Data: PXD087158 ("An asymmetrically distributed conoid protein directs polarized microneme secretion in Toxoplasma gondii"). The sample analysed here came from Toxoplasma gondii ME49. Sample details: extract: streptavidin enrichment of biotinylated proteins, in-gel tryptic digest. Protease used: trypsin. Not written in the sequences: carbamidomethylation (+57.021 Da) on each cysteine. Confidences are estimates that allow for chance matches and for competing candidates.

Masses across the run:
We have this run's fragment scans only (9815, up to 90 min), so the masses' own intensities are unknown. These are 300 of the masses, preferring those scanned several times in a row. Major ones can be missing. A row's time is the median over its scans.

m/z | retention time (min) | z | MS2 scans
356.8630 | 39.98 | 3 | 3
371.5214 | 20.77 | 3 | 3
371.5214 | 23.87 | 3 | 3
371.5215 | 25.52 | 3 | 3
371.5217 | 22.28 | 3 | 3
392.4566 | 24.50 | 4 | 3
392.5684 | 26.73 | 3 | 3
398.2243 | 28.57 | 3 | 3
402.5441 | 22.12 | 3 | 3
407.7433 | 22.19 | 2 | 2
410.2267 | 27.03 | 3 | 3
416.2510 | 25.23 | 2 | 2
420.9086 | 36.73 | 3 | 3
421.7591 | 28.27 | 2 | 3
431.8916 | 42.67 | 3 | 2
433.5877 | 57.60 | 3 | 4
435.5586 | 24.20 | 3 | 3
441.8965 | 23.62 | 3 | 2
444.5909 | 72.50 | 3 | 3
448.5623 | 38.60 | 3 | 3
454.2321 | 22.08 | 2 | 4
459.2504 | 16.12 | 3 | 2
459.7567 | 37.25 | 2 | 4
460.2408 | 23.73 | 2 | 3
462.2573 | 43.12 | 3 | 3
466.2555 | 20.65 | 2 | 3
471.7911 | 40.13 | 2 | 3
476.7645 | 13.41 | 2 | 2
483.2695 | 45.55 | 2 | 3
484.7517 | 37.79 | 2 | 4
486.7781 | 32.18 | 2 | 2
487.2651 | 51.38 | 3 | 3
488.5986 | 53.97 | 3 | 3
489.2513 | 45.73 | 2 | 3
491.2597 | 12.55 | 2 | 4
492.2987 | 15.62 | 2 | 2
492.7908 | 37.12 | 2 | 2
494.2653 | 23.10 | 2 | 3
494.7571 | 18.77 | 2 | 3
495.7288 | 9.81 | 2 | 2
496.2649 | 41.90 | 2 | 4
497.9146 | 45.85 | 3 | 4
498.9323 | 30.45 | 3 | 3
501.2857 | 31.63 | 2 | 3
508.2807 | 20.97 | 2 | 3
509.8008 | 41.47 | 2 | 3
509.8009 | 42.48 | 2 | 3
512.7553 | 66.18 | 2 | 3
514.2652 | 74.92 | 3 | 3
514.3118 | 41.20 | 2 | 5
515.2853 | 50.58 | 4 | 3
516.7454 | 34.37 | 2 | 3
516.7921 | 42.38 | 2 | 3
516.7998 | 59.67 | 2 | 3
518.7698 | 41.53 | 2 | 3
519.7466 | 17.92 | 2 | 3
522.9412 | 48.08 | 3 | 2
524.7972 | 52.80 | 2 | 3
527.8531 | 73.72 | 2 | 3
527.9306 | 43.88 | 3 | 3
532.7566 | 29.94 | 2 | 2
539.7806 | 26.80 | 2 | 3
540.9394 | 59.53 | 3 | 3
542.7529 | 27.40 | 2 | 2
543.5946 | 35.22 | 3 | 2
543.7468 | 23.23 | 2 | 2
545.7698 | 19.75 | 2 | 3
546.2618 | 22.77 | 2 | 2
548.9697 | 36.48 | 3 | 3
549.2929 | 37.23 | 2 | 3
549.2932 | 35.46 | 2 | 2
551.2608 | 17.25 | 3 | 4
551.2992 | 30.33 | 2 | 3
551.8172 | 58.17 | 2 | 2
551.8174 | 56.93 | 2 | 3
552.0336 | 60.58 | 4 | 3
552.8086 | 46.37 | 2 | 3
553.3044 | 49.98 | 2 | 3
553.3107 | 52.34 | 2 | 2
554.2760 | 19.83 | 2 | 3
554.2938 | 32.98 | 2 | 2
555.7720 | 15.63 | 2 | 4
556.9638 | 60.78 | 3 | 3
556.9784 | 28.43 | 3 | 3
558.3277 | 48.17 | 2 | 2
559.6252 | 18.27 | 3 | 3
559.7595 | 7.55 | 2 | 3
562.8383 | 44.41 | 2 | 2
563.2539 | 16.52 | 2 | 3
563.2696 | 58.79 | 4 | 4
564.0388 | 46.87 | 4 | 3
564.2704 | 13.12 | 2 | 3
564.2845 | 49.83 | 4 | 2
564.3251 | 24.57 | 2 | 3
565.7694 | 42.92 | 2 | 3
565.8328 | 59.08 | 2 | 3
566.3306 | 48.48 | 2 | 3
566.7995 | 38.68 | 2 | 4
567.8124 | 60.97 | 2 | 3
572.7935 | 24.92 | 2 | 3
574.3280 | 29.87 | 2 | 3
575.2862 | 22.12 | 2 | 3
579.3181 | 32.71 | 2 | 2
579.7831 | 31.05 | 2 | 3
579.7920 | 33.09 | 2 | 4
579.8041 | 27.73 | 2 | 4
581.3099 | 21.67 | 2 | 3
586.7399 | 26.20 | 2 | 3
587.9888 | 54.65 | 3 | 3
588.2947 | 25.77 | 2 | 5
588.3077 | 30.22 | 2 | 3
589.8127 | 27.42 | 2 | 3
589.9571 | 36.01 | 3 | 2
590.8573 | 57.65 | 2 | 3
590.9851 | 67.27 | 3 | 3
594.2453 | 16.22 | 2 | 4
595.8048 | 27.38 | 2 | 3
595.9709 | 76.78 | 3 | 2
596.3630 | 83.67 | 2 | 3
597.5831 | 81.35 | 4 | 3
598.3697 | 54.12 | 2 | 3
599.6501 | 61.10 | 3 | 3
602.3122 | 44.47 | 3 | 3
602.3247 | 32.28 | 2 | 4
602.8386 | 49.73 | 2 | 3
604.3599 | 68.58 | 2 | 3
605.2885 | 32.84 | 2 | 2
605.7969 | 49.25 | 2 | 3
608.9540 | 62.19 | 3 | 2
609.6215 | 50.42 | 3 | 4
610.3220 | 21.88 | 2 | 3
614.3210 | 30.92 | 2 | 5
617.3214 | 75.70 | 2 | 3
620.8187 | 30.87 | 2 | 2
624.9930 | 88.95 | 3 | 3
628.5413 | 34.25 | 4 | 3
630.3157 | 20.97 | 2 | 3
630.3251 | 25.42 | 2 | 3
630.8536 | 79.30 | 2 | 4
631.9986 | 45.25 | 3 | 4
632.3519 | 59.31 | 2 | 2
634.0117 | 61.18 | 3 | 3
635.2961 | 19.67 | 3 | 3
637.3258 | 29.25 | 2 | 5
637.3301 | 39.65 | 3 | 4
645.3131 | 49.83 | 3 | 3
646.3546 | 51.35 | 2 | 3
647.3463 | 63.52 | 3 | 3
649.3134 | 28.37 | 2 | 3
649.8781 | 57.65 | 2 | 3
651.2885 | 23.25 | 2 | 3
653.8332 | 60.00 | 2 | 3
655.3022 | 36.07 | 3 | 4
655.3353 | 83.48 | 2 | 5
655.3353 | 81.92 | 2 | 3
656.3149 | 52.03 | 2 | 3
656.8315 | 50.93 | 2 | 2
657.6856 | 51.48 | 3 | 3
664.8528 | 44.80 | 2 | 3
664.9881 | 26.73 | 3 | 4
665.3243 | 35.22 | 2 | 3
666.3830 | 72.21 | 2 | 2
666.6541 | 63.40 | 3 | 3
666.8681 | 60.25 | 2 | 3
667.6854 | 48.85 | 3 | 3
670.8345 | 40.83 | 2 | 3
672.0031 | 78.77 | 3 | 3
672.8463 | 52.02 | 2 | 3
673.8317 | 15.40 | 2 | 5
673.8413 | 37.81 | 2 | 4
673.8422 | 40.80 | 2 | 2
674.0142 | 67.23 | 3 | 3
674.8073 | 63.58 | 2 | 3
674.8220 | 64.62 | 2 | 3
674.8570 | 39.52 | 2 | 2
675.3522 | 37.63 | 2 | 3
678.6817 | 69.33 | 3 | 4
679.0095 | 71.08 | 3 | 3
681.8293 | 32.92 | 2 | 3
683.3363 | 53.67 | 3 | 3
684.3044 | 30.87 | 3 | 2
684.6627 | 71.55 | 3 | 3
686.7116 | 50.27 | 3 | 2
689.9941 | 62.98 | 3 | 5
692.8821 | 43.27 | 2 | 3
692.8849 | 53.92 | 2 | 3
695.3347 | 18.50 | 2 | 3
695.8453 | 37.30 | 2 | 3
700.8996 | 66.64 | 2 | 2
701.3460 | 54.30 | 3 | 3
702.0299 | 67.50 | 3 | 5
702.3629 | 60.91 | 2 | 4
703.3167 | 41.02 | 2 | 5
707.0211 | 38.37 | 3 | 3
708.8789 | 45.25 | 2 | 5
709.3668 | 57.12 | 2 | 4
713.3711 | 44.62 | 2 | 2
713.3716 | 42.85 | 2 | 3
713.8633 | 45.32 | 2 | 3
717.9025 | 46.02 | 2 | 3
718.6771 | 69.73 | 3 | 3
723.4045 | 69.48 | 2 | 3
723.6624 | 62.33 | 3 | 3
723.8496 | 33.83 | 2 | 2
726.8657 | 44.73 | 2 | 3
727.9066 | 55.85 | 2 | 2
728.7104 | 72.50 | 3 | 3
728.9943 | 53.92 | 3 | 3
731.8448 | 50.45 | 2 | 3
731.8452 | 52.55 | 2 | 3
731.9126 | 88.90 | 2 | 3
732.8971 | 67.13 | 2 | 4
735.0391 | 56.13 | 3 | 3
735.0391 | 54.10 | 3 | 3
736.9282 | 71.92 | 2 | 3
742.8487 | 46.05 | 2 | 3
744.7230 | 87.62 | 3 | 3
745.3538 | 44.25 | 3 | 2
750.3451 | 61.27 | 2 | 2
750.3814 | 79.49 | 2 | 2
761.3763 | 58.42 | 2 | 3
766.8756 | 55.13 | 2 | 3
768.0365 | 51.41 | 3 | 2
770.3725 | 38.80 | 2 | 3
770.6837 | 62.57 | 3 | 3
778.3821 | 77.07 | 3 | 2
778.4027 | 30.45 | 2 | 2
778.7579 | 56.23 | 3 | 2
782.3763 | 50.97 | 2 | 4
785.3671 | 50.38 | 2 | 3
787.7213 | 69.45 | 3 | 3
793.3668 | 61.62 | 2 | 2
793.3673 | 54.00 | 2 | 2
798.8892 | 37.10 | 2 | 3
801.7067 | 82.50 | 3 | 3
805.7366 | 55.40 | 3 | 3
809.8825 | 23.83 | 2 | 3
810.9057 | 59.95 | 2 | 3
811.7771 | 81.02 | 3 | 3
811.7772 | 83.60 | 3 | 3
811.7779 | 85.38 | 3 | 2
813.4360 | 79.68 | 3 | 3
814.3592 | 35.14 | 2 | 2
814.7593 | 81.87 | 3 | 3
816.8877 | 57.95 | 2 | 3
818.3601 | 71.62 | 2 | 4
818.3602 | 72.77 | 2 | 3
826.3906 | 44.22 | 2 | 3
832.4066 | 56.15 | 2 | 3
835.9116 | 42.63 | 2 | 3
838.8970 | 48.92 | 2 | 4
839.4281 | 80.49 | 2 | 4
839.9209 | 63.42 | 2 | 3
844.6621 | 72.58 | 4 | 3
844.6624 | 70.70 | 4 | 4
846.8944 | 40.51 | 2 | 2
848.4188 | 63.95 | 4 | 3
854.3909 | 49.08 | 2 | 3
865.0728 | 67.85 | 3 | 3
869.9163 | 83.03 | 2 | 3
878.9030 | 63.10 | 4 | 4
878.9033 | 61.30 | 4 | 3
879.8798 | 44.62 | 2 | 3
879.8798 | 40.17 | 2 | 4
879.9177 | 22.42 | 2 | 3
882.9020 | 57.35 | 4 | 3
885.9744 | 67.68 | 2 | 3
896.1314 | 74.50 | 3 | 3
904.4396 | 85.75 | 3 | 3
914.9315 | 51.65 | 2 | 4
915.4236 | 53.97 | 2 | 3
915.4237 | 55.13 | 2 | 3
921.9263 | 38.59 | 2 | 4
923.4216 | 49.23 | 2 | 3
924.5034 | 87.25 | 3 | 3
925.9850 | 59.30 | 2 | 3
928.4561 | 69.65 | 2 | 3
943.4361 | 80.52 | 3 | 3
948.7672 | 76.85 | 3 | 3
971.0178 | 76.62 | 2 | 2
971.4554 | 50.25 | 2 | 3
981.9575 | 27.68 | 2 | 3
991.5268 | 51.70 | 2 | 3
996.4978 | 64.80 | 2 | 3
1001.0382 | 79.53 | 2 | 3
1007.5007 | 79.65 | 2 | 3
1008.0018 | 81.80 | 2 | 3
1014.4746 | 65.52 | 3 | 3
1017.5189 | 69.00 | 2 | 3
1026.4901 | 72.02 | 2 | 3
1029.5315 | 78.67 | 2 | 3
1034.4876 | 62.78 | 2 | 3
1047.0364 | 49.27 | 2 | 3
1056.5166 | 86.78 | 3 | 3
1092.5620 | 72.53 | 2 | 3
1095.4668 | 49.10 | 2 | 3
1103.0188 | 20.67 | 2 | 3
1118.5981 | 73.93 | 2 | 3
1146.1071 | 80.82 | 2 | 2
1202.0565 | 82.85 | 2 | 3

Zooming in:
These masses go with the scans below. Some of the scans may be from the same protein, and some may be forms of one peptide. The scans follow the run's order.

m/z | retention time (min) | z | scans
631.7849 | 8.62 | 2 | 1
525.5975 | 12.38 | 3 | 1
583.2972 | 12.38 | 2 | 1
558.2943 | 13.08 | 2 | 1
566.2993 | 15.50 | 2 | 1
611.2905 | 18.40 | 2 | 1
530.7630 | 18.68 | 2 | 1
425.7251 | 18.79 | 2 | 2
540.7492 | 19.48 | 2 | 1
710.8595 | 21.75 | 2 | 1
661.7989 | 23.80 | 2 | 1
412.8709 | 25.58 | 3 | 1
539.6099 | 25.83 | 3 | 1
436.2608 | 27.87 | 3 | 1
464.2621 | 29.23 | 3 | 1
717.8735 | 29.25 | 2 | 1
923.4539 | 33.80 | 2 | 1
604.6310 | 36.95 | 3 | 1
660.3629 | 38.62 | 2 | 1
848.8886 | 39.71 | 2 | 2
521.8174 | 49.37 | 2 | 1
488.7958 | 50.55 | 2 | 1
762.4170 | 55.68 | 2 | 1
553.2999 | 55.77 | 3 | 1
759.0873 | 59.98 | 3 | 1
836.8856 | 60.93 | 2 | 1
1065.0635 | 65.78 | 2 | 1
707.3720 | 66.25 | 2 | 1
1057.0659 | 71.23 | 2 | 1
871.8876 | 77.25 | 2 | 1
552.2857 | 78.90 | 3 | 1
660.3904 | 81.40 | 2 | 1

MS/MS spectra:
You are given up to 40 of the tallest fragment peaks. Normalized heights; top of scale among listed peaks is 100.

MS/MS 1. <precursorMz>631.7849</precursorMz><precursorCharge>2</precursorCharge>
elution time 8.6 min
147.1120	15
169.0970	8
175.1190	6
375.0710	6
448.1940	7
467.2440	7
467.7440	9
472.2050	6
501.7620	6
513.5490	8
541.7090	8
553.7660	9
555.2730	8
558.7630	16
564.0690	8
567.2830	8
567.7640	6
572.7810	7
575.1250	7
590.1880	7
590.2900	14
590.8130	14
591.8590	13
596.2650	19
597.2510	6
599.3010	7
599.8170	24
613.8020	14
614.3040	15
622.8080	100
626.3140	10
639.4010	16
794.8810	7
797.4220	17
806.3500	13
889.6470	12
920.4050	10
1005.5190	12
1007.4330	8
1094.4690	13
Ions assigned:
169.0970: b2
175.1190: y1
590.2900: y5
596.2650: y12++
920.4050: y9
1007.4330: y10
1094.4690: y11
Peptide call: APSSGGTDATENR
How sure: 99%

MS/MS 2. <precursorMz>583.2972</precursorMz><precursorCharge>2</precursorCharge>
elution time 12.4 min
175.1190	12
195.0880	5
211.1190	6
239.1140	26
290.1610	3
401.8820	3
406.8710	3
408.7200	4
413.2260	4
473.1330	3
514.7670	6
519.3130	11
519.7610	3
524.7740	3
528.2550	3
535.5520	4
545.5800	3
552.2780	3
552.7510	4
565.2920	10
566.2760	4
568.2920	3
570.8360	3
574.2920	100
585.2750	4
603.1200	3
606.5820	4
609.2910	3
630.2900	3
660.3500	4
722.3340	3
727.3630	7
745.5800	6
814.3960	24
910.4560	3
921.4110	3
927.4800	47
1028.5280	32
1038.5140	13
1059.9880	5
Ions assigned:
175.1190: y1
211.1190: a2
239.1140: b2
413.2260: y3
514.7670: y8++
574.2920: parent-H2O++
727.3630: y5
814.3960: y6
910.4560: y7-NH3
927.4800: y7
1028.5280: y8
Peptide call: HTLSWQTHR
How sure: 99%

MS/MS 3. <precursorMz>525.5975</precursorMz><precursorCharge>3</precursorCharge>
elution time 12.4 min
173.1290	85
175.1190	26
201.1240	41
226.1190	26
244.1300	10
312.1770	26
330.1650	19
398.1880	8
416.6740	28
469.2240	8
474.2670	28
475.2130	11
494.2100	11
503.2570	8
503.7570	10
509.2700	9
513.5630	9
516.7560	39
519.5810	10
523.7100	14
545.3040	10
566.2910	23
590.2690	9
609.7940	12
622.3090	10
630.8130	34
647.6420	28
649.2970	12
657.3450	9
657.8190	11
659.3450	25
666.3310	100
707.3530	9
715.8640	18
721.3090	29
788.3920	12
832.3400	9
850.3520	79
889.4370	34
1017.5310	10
Ions assigned:
175.1190: y1
226.1190: b3-H2O
244.1300: b3
474.2670: y4
509.2700: y9++
545.3040: y5
566.2910: y10++
630.8130: y11++
657.8190: y12-NH3++
659.3450: y6
666.3310: y12++
707.3530: y13-NH3++
715.8640: y13++
788.3920: y7
889.4370: y8
1017.5310: y9
Peptide call: GSVAENKTENAGIER
How sure: 99%

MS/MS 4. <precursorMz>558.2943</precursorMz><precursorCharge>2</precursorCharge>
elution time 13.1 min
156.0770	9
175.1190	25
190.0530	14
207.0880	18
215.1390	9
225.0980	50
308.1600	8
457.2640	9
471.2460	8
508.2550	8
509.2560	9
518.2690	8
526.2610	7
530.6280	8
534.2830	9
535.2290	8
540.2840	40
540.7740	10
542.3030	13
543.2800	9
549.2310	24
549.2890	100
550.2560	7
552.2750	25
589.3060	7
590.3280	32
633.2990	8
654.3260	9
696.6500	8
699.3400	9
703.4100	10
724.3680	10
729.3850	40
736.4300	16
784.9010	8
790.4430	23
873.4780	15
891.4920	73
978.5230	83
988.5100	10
Ions assigned:
175.1190: y1
207.0880: b2-H2O
225.0980: b2
508.2550: b5-H2O
526.2610: b5
549.2890: parent-H2O++
590.3280: y6
703.4100: y7
790.4430: y8
873.4780: y9-H2O
891.4920: y9
978.5230: y10
Peptide call: HSTSIASAVSR
How sure: 99%

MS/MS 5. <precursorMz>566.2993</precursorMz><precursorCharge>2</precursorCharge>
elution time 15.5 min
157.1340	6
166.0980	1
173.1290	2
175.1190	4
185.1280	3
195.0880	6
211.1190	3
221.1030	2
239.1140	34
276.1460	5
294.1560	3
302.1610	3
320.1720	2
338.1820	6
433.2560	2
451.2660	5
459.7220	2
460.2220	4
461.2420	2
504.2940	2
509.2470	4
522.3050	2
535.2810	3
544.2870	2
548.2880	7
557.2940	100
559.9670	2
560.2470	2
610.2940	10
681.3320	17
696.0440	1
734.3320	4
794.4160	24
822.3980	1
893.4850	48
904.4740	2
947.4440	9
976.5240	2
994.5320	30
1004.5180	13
Ions assigned:
157.1340: int. LA-CO
175.1190: y1
185.1280: int. LA
211.1190: a2
221.1030: b2-H2O
239.1140: b2
320.1720: b3-H2O
338.1820: b3
433.2560: b4-H2O
451.2660: b4
504.2940: b5-H2O
509.2470: y5
522.3050: b5
557.2940: parent-H2O++
610.2940: y6
681.3320: y7
794.4160: y8
893.4850: y9
976.5240: y10-H2O
994.5320: y10
Peptide call: HTVLATGGYGR
How sure: 99%

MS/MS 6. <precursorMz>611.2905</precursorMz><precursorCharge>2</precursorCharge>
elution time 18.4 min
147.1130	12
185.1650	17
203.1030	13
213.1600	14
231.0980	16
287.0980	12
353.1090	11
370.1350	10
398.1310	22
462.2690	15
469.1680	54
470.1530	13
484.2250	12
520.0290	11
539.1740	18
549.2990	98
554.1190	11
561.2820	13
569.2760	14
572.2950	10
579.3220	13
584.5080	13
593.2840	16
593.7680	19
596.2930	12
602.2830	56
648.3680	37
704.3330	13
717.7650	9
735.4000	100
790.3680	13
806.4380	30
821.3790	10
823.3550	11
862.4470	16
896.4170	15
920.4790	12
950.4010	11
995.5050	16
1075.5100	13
Ions assigned:
287.0980: int. GDN
398.1310: b4-H2O
462.2690: y4
469.1680: b5-H2O
470.1530: b5-NH3
549.2990: y5
602.2830: parent-H2O++
648.3680: y6
735.4000: y7
806.4380: y8
920.4790: y9
1075.5100: y11-NH3
Peptide call: EGDNASVSSLSR
How sure: 99%

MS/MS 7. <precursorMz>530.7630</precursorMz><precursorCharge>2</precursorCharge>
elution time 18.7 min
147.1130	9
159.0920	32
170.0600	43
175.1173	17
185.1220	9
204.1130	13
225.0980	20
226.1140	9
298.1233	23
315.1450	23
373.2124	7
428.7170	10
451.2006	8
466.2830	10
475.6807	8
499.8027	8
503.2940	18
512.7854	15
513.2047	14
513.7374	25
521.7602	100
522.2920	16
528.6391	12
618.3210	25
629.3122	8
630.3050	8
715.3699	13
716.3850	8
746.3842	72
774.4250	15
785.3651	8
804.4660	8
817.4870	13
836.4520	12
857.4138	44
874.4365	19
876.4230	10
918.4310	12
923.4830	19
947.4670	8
Ions assigned:
159.0920: immonium W
175.1173: y1
315.1450: b2
428.7170: y7-H2O++
503.2940: y4
521.7602: parent-H2O++
618.3210: y5
746.3842: y6
857.4138: y7-NH3
874.4365: y7
Peptide call: WQQDLQSR
How sure: 99%

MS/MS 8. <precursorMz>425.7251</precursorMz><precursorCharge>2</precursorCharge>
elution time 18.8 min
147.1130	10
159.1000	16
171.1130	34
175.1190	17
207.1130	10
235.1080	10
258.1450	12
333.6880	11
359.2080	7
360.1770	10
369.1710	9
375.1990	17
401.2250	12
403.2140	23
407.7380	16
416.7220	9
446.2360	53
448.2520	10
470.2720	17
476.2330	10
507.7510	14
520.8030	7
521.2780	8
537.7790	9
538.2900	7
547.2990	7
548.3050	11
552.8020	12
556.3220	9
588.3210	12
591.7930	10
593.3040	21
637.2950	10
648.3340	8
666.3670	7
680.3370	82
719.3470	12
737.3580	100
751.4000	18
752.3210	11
Ions assigned:
171.1130: b2
175.1190: y1
207.1130: int. SF-CO
235.1080: int. SF
258.1450: b3
360.1770: y7-H2O++
375.1990: y3
416.7220: parent-H2O++
446.2360: y4
593.3040: y5
680.3370: y6
719.3470: y7-H2O
737.3580: y7
Peptide call: IGSFAAER
How sure: 99%

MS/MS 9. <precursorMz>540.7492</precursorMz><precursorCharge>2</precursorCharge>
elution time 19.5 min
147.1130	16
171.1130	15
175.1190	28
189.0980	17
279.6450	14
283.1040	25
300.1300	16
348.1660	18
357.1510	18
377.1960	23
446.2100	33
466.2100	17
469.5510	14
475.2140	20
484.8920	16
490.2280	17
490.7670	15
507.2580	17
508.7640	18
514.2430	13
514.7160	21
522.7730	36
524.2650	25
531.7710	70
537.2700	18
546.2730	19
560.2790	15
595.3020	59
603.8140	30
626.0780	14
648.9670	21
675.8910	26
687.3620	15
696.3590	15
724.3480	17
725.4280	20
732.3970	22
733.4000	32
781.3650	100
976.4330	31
Ions assigned:
175.1190: y1
283.1040: b3-NH3
300.1300: b3
357.1510: b4
377.1960: y3
446.2100: y8-H2O++
475.2140: y9-NH3++
524.2650: y4
595.3020: y5
724.3480: y6
781.3650: y7
Peptide call: NGQGEAFMAR
How sure: 99%

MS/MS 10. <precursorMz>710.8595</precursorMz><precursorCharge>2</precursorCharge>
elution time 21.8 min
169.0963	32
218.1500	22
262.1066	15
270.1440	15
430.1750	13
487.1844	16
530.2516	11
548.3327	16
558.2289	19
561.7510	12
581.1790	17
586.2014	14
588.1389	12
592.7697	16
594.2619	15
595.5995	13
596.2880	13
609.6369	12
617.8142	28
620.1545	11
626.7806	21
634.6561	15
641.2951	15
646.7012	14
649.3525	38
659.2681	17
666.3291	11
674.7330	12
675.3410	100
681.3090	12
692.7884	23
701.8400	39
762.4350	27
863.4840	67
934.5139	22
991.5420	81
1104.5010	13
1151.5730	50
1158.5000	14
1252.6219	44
Ions assigned:
169.0963: b2
218.1500: y2
270.1440: b3
430.1750: b4
558.2289: b6
617.8142: y13-H2O++
649.3525: y7
666.3291: y14-H2O++
675.3410: y14++
762.4350: y8
863.4840: y9
934.5139: y10
991.5420: y11
1104.5010: b12
1151.5730: y12
1252.6219: y13
Peptide call: APTCGATITSSGVAK
How sure: 99%

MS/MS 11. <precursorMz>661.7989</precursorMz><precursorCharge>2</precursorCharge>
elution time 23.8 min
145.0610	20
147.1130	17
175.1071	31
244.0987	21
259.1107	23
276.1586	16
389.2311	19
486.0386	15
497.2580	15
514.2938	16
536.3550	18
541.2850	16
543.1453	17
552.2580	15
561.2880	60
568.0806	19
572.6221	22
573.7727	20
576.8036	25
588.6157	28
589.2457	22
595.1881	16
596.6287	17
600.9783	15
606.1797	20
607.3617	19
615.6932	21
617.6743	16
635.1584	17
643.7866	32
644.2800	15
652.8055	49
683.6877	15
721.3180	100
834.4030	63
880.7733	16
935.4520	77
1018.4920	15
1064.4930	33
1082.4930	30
Ions assigned:
145.0610: b2
147.1130: y1
276.1586: y2
561.2880: y5
721.3180: y6
834.4030: y7
935.4520: y8
1064.4930: y9
Peptide call: SGNETLCGDIEK
How sure: 99%

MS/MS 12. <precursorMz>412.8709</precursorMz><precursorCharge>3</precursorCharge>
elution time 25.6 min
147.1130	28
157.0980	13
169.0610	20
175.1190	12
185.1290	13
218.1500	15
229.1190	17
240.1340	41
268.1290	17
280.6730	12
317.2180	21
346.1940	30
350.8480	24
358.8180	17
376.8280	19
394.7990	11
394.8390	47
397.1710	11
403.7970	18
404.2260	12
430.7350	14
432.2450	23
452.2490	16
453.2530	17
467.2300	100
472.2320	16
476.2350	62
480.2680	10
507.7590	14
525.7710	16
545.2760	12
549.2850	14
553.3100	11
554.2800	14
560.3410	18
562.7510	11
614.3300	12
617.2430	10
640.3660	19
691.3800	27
Ions assigned:
147.1130: y1
157.0980: int. GV
169.0610: b2-H2O
218.1500: y2
229.1190: int. VE
268.1290: b3-H2O
280.6730: y5++
317.2180: y3
346.1940: y6++
350.8480: y9+++
397.1710: b4-H2O
432.2450: y4
467.2300: y8-H2O++
476.2350: y8++
525.7710: y9++
545.2760: y10-H2O++
554.2800: y10++
560.3410: y5
691.3800: y6
Peptide call: EGVEMMKDVAK
How sure: 99%

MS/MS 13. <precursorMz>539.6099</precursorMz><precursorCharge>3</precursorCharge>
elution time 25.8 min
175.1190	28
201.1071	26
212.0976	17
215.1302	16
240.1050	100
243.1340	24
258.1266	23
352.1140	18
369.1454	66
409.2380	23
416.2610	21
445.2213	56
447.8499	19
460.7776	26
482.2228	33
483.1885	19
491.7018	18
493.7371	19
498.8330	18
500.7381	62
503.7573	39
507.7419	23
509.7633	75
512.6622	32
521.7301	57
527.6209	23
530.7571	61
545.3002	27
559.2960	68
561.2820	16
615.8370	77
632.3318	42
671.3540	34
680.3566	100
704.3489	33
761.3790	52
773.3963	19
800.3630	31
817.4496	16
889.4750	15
Ions assigned:
175.1190: y1
243.1340: int. EL
416.2610: y3
482.2228: b4-H2O
509.7633: y8++
545.3002: y4
559.2960: y9++
615.8370: y10++
632.3318: y5
671.3540: y11-H2O++
680.3566: y11++
761.3790: y6
889.4750: y7
Peptide call: EQELVEKESELQR
How sure: 99%

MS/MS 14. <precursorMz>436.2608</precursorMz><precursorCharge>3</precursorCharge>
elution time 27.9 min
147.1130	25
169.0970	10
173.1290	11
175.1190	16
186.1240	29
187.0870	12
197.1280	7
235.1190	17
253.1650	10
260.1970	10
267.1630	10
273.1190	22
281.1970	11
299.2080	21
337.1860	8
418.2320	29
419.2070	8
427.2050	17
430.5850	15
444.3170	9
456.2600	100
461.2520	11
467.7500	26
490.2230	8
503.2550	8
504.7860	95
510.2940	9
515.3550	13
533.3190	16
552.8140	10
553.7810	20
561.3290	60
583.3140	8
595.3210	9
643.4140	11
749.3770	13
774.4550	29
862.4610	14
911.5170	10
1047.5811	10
Ions assigned:
147.1130: y1
169.0970: b2-NH3
186.1240: b2
235.1190: int. PH
260.1970: y2
267.1630: b5++
281.1970: b3-H2O
299.2080: b3
430.5850: parent-NH3+++
444.3170: y4
456.2600: y8++
467.7500: b9++
504.7860: y9++
515.3550: y5
533.3190: b5
552.8140: y10-NH3++
561.3290: y10++
643.4140: y6
774.4550: y7
911.5170: y8
1047.5811: b10
Peptide call: GKLPHMQAALLK
How sure: 99%

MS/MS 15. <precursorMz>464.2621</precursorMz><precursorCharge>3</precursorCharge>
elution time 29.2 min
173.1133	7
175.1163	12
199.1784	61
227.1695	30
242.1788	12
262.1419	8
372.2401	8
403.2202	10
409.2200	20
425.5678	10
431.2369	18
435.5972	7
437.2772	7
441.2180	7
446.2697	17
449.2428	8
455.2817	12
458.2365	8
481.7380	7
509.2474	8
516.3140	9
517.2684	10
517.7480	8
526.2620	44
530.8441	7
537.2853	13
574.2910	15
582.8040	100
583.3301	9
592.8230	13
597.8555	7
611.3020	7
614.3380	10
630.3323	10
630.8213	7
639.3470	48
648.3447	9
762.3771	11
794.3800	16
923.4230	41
Ions assigned:
175.1163: y1
199.1784: a2
409.2200: y3
517.7480: y8-NH3++
526.2620: y8++
574.2910: y9-NH3++
582.8040: y9++
639.3470: y10++
794.3800: y6
923.4230: y7
Peptide call: ILLKEEQQFSR
How sure: 99%

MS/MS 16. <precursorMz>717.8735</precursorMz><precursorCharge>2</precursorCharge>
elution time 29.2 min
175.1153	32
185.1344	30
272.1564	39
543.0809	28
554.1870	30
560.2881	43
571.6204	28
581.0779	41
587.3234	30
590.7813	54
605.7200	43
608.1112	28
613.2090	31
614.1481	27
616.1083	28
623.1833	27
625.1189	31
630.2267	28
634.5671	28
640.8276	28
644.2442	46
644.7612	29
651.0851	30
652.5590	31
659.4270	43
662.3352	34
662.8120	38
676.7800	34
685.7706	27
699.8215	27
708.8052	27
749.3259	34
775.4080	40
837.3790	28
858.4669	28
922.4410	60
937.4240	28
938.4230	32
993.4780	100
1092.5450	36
Ions assigned:
775.4080: y8
922.4410: y9
993.4780: y10
1092.5450: y11
Peptide call: LAGTVAM[Oxidation]ANSLAGSR
How sure: 90%

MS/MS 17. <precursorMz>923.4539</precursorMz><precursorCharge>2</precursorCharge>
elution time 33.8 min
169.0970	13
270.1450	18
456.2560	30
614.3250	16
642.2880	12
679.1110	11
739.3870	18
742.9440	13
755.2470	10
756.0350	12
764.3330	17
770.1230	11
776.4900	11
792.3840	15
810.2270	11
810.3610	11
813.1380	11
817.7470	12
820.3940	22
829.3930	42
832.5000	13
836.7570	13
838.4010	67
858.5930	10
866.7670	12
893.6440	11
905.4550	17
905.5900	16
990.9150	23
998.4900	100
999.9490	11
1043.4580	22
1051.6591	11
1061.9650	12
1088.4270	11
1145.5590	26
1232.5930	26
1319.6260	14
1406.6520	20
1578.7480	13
Ions assigned:
169.0970: int. AP
270.1450: int. PAT
456.2560: y4
614.3250: b7
829.3930: y17-H2O++
838.4010: y17++
998.4900: y10
1145.5590: y11
1232.5930: b13
1319.6260: y13
1406.6520: y14
1578.7480: y16
Peptide call: VAPATSSSFPSEAASPPSR
How sure: 99%

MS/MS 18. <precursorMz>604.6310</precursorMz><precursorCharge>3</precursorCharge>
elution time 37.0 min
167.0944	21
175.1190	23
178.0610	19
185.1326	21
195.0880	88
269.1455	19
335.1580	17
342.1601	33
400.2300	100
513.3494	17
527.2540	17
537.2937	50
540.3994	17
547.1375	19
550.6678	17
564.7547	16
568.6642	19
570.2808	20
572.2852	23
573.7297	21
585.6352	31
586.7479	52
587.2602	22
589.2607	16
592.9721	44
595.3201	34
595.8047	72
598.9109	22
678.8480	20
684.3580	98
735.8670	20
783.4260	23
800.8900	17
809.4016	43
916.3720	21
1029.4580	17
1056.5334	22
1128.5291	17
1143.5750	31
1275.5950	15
Ions assigned:
167.0944: a2
175.1190: y1
195.0880: b2
269.1455: y4++
335.1580: b6++
342.1601: b3
400.2300: y3
537.2937: y4
572.2852: y9++
678.8480: y11++
684.3580: y5
735.8670: y12++
783.4260: y6
800.8900: y13-NH3++
809.4016: y13++
916.3720: b8
1029.4580: b9
1056.5334: y8
1128.5291: b10
1143.5750: y9
1275.5950: b11
Peptide call: GHFNNVSCLVFHPQR
How sure: 99%

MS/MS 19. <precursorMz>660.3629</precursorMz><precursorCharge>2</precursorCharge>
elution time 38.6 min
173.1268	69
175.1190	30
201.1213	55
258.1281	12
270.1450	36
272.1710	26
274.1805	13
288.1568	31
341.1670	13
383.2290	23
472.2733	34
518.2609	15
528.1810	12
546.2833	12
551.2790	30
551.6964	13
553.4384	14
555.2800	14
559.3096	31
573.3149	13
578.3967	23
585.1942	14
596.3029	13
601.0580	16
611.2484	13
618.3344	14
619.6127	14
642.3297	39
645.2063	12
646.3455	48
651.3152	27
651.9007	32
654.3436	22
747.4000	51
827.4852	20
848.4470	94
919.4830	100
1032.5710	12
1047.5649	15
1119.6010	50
Ions assigned:
173.1268: a2
175.1190: y1
201.1213: b2
270.1450: b3-H2O
288.1568: b3
383.2290: b4-H2O
472.2733: b5
559.3096: y5
573.3149: b6
646.3455: y6
747.4000: y7
848.4470: b9
919.4830: y9
1032.5710: y10
1119.6010: y11
Peptide call: SISLATTSSPSLR
How sure: 99%

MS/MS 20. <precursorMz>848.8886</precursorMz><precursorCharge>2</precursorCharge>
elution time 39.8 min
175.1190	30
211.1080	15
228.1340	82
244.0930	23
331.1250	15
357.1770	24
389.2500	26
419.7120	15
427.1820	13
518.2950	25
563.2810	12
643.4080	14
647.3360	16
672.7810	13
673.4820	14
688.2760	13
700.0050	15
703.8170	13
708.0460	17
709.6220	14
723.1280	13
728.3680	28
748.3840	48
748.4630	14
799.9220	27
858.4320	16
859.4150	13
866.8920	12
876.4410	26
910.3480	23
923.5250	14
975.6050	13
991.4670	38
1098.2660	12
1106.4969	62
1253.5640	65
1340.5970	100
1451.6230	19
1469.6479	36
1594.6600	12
Ions assigned:
175.1190: y1
211.1080: b2-NH3
228.1340: b2
244.0930: int. NE
331.1250: int. NES
357.1770: b3
389.2500: y3
427.1820: b4-NH3
518.2950: y4
647.3360: y5
748.3840: y6
858.4320: y7-H2O
859.4150: y7-NH3
876.4410: y7
991.4670: y8
1106.4969: y9
1253.5640: y10
1340.5970: y11
1451.6230: y12-H2O
1469.6479: y12
Peptide call: LNESFDDQTEETLR
How sure: 99%

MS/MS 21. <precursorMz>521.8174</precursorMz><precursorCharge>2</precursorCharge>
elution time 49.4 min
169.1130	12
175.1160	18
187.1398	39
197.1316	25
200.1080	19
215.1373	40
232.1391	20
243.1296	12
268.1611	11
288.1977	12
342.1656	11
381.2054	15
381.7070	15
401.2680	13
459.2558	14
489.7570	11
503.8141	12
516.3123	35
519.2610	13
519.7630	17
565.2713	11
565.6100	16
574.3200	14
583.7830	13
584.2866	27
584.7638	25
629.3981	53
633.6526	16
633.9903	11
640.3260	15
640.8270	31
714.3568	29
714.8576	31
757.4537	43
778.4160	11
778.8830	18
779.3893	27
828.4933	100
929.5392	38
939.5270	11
Ions assigned:
175.1160: y1
197.1316: b2-H2O
215.1373: b2
268.1611: b3-H2O
288.1977: y2
516.3123: y4
629.3981: y5
757.4537: y6
828.4933: y7
929.5392: y8
Peptide call: LTAQIDILR
How sure: 99%

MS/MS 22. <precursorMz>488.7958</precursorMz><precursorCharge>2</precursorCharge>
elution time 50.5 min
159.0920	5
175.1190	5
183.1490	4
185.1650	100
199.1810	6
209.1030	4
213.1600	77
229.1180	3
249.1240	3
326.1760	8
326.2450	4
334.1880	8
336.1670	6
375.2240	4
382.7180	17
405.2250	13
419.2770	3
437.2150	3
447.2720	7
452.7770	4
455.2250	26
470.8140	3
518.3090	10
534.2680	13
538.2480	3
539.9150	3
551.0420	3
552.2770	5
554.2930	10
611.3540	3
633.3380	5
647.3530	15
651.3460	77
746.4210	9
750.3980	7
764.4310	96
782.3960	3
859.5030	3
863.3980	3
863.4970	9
Ions assigned:
185.1650: a2
209.1030: int. HA
213.1600: b2
229.1180: y2-H2O
326.1760: y6++
326.2450: b3
334.1880: int. PVH
382.7180: y7++
405.2250: int. PVHA
437.2150: y4-H2O
447.2720: int. LPVH
455.2250: y4
534.2680: int. PVHAE
554.2930: y5
633.3380: y6-H2O
651.3460: y6
746.4210: y7-H2O
764.4310: y7
859.5030: b8
863.4970: y8
Peptide call: LVLPVHAEV
How sure: 99%

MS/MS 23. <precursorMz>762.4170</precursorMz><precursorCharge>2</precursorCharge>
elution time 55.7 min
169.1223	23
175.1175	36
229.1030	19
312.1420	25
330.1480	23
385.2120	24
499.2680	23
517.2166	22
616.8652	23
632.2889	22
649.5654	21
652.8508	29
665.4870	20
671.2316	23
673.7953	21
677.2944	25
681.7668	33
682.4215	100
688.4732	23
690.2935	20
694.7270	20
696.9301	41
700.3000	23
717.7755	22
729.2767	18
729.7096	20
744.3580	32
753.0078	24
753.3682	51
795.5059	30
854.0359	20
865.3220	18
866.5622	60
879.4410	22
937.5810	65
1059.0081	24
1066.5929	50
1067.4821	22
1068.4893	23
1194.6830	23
Ions assigned:
175.1175: y1
229.1030: b2
312.1420: b3-H2O
330.1480: b3
682.4215: y6
795.5059: y7
937.5810: y9
1194.6830: y11
Peptide call: MPTQEAALPLSPIR
How sure: 99%

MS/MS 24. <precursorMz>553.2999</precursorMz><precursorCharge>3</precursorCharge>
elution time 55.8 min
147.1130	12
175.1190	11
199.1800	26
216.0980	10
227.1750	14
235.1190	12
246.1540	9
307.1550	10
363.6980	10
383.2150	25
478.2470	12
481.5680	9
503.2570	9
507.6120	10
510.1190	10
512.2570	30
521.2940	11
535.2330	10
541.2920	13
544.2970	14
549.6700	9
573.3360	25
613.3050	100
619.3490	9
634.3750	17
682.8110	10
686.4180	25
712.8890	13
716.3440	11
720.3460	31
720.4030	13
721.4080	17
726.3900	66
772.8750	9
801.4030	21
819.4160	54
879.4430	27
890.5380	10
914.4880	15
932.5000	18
Ions assigned:
175.1190: y1
199.1800: int. LL-CO
227.1750: int. LL
235.1190: b2
246.1540: y2
307.1550: y5++
363.6980: y6++
383.2150: y3
507.6120: y13+++
512.2570: y4
613.3050: y5
619.3490: y11++
720.3460: b6
726.3900: y6
801.4030: b7-H2O
819.4160: b7
914.4880: b8-H2O
932.5000: b8
Peptide call: HPWGLEVLLTEHAR
How sure: 99%

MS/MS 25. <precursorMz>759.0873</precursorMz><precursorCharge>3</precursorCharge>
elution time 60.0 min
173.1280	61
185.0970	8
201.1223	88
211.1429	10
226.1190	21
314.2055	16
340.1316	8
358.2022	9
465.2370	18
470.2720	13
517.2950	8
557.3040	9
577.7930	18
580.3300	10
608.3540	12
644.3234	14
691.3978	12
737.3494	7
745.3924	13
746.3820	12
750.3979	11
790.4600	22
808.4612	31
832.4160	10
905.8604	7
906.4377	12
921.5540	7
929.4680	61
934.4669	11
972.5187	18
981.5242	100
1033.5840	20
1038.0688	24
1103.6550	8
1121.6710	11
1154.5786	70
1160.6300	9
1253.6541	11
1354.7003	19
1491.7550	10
Ions assigned:
173.1280: a2
201.1223: b2
211.1429: int. IP
226.1190: int. PQ
314.2055: b3
465.2370: y9++
470.2720: y4
557.3040: y5
577.7930: y11++
608.3540: int. PIFIH
746.3820: y14++
832.4160: y8
921.5540: b8
929.4680: y9
972.5187: y18-H2O++
981.5242: y18++
1038.0688: y19++
1103.6550: b10-H2O
1121.6710: b10
1154.5786: y11
1253.6541: y12
1354.7003: y13
1491.7550: y14
Peptide call: TVIPIFIHTVPQPSTSSPPTR
How sure: 99%

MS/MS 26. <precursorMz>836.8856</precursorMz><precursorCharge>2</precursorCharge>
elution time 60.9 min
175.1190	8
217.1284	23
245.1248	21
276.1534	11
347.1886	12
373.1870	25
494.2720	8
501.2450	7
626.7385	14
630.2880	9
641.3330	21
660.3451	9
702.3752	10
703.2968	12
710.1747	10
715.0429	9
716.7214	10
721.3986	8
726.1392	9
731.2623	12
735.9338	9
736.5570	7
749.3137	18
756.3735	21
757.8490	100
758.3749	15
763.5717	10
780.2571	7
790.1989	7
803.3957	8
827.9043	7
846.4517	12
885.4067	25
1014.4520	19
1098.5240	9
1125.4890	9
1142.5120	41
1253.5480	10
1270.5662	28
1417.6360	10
Ions assigned:
175.1190: y1
373.1870: int. PFQ
494.2720: y4
501.2450: int. PFQQ
630.2880: int. PFQQE
756.3735: y6
757.8490: y12++
885.4067: y7
1014.4520: y8
1125.4890: y9-NH3
1142.5120: y9
1253.5480: y10-NH3
1270.5662: y10
1417.6360: y11
Peptide call: SAPFQQEEDFFATR
How sure: 99%

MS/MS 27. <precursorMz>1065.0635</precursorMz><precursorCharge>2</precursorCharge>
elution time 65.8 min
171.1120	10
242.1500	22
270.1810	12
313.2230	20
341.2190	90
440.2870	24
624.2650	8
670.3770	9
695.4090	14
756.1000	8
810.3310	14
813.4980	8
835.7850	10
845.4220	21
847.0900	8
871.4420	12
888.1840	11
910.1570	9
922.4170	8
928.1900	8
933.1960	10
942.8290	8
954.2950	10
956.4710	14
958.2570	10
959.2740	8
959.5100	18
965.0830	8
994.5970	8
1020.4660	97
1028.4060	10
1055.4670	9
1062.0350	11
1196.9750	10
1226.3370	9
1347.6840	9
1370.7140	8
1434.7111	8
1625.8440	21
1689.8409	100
Ions assigned:
171.1120: b2
242.1500: b3
270.1810: int. VAV
313.2230: a4
341.2190: b4
440.2870: b5
624.2650: y5
695.4090: b8
810.3310: y7
845.4220: y16++
956.4710: y9-CH4SO
1020.4660: y9
1347.6840: y12
1370.7140: y13-CH4SO
1434.7111: y13
1625.8440: y16-CH4SO
1689.8409: y16
Peptide call: AVAVVPSASTLIPIGEQM[Oxidation]DSK
How sure: 90%

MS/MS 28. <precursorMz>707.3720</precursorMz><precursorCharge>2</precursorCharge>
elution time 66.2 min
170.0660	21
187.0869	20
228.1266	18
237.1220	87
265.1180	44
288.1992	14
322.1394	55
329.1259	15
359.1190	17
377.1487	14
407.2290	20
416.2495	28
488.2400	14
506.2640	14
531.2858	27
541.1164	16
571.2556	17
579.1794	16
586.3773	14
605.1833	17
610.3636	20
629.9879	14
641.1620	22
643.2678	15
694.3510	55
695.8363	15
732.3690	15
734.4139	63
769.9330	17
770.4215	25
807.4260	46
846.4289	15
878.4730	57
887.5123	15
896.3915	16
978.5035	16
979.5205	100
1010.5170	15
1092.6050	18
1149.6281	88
Ions assigned:
237.1220: a2
265.1180: b2
288.1992: y2
322.1394: b3
531.2858: y4
694.3510: y5
878.4730: y7
979.5205: y8
1092.6050: y9
1149.6281: y10
Peptide call: TYGLTALYDQLR
How sure: 99%

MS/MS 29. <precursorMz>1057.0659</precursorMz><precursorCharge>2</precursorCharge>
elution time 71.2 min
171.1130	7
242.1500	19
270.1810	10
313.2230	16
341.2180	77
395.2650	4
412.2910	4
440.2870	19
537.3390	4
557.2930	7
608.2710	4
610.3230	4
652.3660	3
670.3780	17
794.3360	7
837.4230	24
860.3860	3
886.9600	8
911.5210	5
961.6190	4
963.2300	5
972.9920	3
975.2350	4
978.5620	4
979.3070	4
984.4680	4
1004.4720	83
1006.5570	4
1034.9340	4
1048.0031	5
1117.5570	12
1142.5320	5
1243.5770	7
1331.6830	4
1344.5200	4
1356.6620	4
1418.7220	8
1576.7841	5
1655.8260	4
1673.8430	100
Compared with scan 27, the neutral mass is about 16.00 Da lighter. Shared peaks include that scan's b2, b3, b4 and b5. Shifted by that mass: scan 27's y5 to 608.2710, y7 to 794.3360, y9 to 1004.4720, y12 to 1331.6830, y13 to 1418.7220.
Ions assigned:
171.1130: b2
242.1500: b3
270.1810: int. VAV
313.2230: a4
341.2180: b4
412.2910: a5
440.2870: b5
537.3390: b6
557.2930: int. PSASTL
608.2710: y5
794.3360: y7
837.4230: y16++
886.9600: y17++
978.5620: b11-H2O
1004.4720: y9
1117.5570: y10
1331.6830: y12
1418.7220: y13
1576.7841: y15
1655.8260: y16-H2O
1673.8430: y16
Peptide call: AVAVVPSASTLIPIGEQMDSK
How sure: 99%

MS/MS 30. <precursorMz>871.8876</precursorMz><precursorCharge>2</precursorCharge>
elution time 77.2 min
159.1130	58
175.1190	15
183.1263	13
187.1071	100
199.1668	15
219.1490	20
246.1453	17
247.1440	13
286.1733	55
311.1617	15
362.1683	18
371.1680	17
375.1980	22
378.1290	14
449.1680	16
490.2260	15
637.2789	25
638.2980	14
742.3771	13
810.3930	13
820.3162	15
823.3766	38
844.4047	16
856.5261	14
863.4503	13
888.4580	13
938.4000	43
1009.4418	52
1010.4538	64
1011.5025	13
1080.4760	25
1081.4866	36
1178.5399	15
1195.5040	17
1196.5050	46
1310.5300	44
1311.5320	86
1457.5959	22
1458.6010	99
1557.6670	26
Ions assigned:
159.1130: a2
175.1190: y1
187.1071: b2
219.1490: int. VF-CO
247.1440: int. VF
286.1733: b3
362.1683: int. VFD
375.1980: y3
378.1290: int. FDD
449.1680: int. FDDA
490.2260: y4
823.3766: y6
938.4000: y7
1009.4418: y8
1010.4538: y8 M+1
1080.4760: y9
1195.5040: y10
1310.5300: y11
1457.5959: y12
Peptide call: SVVFDDAADWFDEAR
How sure: 99%

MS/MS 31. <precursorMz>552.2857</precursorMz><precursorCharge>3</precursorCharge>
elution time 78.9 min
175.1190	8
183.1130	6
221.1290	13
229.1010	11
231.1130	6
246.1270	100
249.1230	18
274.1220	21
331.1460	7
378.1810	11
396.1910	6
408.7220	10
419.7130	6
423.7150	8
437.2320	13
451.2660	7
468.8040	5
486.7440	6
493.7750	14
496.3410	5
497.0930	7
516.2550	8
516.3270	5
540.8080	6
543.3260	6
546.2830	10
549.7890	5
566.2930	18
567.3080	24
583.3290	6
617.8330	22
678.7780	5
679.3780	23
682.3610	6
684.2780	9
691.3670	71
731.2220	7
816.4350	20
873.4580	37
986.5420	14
Ions assigned:
175.1190: y1
221.1290: int. FT-CO
231.1130: int. FT-H2O
246.1270: a2
249.1230: int. FT
274.1220: b2
378.1810: int. FTF-H2O
396.1910: int. FTF
408.7220: y6++
437.2320: y7++
451.2660: y3
493.7750: y8++
546.2830: parent-H2O+++
566.2930: y4
567.3080: y9++
617.8330: y10++
679.3780: y5
682.3610: y11-H2O++
691.3670: y11++
816.4350: y6
873.4580: y7
986.5420: y8
Peptide call: CIFTFLGHLDYLR
How sure: 99%

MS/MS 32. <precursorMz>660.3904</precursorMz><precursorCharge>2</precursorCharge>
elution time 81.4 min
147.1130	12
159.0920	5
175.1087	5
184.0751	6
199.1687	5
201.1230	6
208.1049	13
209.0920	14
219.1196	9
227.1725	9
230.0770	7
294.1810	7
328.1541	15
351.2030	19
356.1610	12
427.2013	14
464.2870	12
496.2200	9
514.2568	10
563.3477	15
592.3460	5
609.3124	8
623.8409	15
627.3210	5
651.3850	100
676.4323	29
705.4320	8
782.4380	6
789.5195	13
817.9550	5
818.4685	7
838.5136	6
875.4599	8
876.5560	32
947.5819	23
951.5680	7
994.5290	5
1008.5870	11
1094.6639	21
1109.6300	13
Ions assigned:
147.1130: y1
201.1230: int. SL
208.1049: b2-H2O
209.0920: b2-NH3
294.1810: y2
351.2030: y3
356.1610: b3-NH3
427.2013: b4-NH3
464.2870: y4
563.3477: y5
627.3210: b6-NH3
651.3850: parent-H2O++
676.4323: y6
789.5195: y7
876.5560: y8
947.5819: y9
951.5680: b9-H2O
1008.5870: b10-H2O
1094.6639: y10
Peptide call: QPFASLIVLGFK
How sure: 99%

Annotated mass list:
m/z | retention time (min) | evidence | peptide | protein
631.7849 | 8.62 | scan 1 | APSSGGTDATENR | Uncharacterized protein (S8GSI0)
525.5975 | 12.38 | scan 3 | GSVAENKTENAGIER | Immune mapped protein 2 N-terminal domain-containing protein (A0A125YPB5)
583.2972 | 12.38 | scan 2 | HTLSWQTHR | Succinate dehydrogenase [ubiquinone] flavoprotein subunit, mitochondrial (A0A125YI83)
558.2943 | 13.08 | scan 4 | HSTSIASAVSR | Uncharacterized protein (S8GSI0)
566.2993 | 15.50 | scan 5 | HTVLATGGYGR | Succinate dehydrogenase [ubiquinone] flavoprotein subunit, mitochondrial (A0A125YI83)
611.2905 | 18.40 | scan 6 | EGDNASVSSLSR | Uncharacterized protein (S8GSI0)
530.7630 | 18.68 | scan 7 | WQQDLQSR | Zinc finger motif, C2HC5-type protein (A0A7J6K733)
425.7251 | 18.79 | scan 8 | IGSFAAER | Uncharacterized protein (S8GSI0)
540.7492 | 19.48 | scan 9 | NGQGEAFMAR | Succinate dehydrogenase [ubiquinone] flavoprotein subunit, mitochondrial (A0A125YI83)
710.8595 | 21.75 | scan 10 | APTCGATITSSGVAK | Microtubule-binding protein (A0A125YQ73)
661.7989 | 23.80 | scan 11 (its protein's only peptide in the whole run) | SGNETLCGDIEK | 6-phosphogluconate dehydrogenase, decarboxylating (S8EQR1) (rests on one peptide)
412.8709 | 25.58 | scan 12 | EGVEMMKDVAK | Succinate dehydrogenase [ubiquinone] flavoprotein subunit, mitochondrial (A0A125YI83)
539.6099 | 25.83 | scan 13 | EQELVEKESELQR | Uncharacterized protein (S8GKV7)
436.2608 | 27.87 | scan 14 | GKLPHMQAALLK | Zinc finger motif, C2HC5-type protein (A0A7J6K733)
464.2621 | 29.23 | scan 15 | ILLKEEQQFSR | Alanine--tRNA ligase (S8EMZ1)
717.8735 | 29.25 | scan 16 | LAGTVAM[Oxidation]ANSLAGSR | Uncharacterized protein (S8GKV7)
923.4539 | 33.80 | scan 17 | VAPATSSSFPSEAASPPSR | Uncharacterized protein (S8GKV7)
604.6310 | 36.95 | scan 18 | GHFNNVSCLVFHPQR | Coatomer protein complex, subunit alpha, putative (A0A125YGM1)
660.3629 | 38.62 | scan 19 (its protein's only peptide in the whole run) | SISLATTSSPSLR | Aminopeptidase n, putative (S8EU57) (rests on one peptide)
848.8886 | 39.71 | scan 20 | LNESFDDQTEETLR | Microtubule-binding protein (A0A125YQ73)
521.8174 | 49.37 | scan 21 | LTAQIDILR | Microtubule-binding protein (A0A125YQ73)
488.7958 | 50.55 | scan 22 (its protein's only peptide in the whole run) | LVLPVHAEV | Endoplasmic reticulum retention receptor (A0A125YGT5) (rests on one peptide)
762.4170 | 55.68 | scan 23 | MPTQEAALPLSPIR | Uncharacterized protein (S8GSI0)
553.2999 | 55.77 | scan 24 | HPWGLEVLLTEHAR | Uncharacterized protein (S8GSI0)
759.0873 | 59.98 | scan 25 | TVIPIFIHTVPQPSTSSPPTR | Microtubule-binding protein (A0A125YQ73)
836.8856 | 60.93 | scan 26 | SAPFQQEEDFFATR | Zinc finger motif, C2HC5-type protein (A0A7J6K733)
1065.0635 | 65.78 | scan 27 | AVAVVPSASTLIPIGEQM[Oxidation]DSK | Immune mapped protein 2 N-terminal domain-containing protein (A0A125YPB5)
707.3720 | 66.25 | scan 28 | TYGLTALYDQLR | Coatomer protein complex, subunit alpha, putative (A0A125YGM1)
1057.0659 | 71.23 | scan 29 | AVAVVPSASTLIPIGEQMDSK | Immune mapped protein 2 N-terminal domain-containing protein (A0A125YPB5)
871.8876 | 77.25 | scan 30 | SVVFDDAADWFDEAR | Zinc finger motif, C2HC5-type protein (A0A7J6K733)
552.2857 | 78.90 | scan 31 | CIFTFLGHLDYLR | Coatomer protein complex, subunit alpha, putative (A0A125YGM1)
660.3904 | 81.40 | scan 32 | QPFASLIVLGFK | Zinc finger motif, C2HC5-type protein (A0A7J6K733)

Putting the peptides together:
- Scans 1, 4, 6, 8, 23 and 24: 6 peptides of Uncharacterized protein (TGME49_320160, S8GSI0). These scans cover residues 275-288, 304-317, 519-529, 1116-1123, 1250-1261 and 1566-1578 of its 1862 residues.
- Scans 2, 5, 9 and 12: 4 peptides of Succinate dehydrogenase [ubiquinone] flavoprotein subunit, mitochondrial (TGME49_215590, A0A125YI83). These scans cover residues 267-277, 336-345, 554-564 and 628-636 of its 669 residues.
- Scans 3, 27 and 29: 2 peptides of Immune mapped protein 2 N-terminal domain-containing protein (TGME49_255420, A0A125YPB5). These scans cover residues 54-68 and 238-258 of its 278 residues.
- Scans 7, 14, 26, 30 and 32: 5 peptides of Zinc finger motif, C2HC5-type protein (TGRH88_081410, A0A7J6K733). These scans cover residues 541-555, 801-814, 822-829, 1002-1013 and 1157-1168 of its 1191 residues.
- Scans 10, 20, 21 and 25: 4 peptides of Microtubule-binding protein (TGME49_249990, A0A125YQ73). These scans cover residues 166-174, 187-200, 404-424 and 734-748 of its 838 residues.
- Scans 13, 16 and 17: 3 peptides of Uncharacterized protein (TGME49_207370, S8GKV7). These scans cover residues 82-100, 335-347 and 674-688 of its 1373 residues.
- Scans 18, 28 and 31: 3 peptides of Coatomer protein complex, subunit alpha, putative (TGME49_240650, A0A125YGM1). These scans cover residues 88-100, 258-272 and 820-831 of its 1300 residues.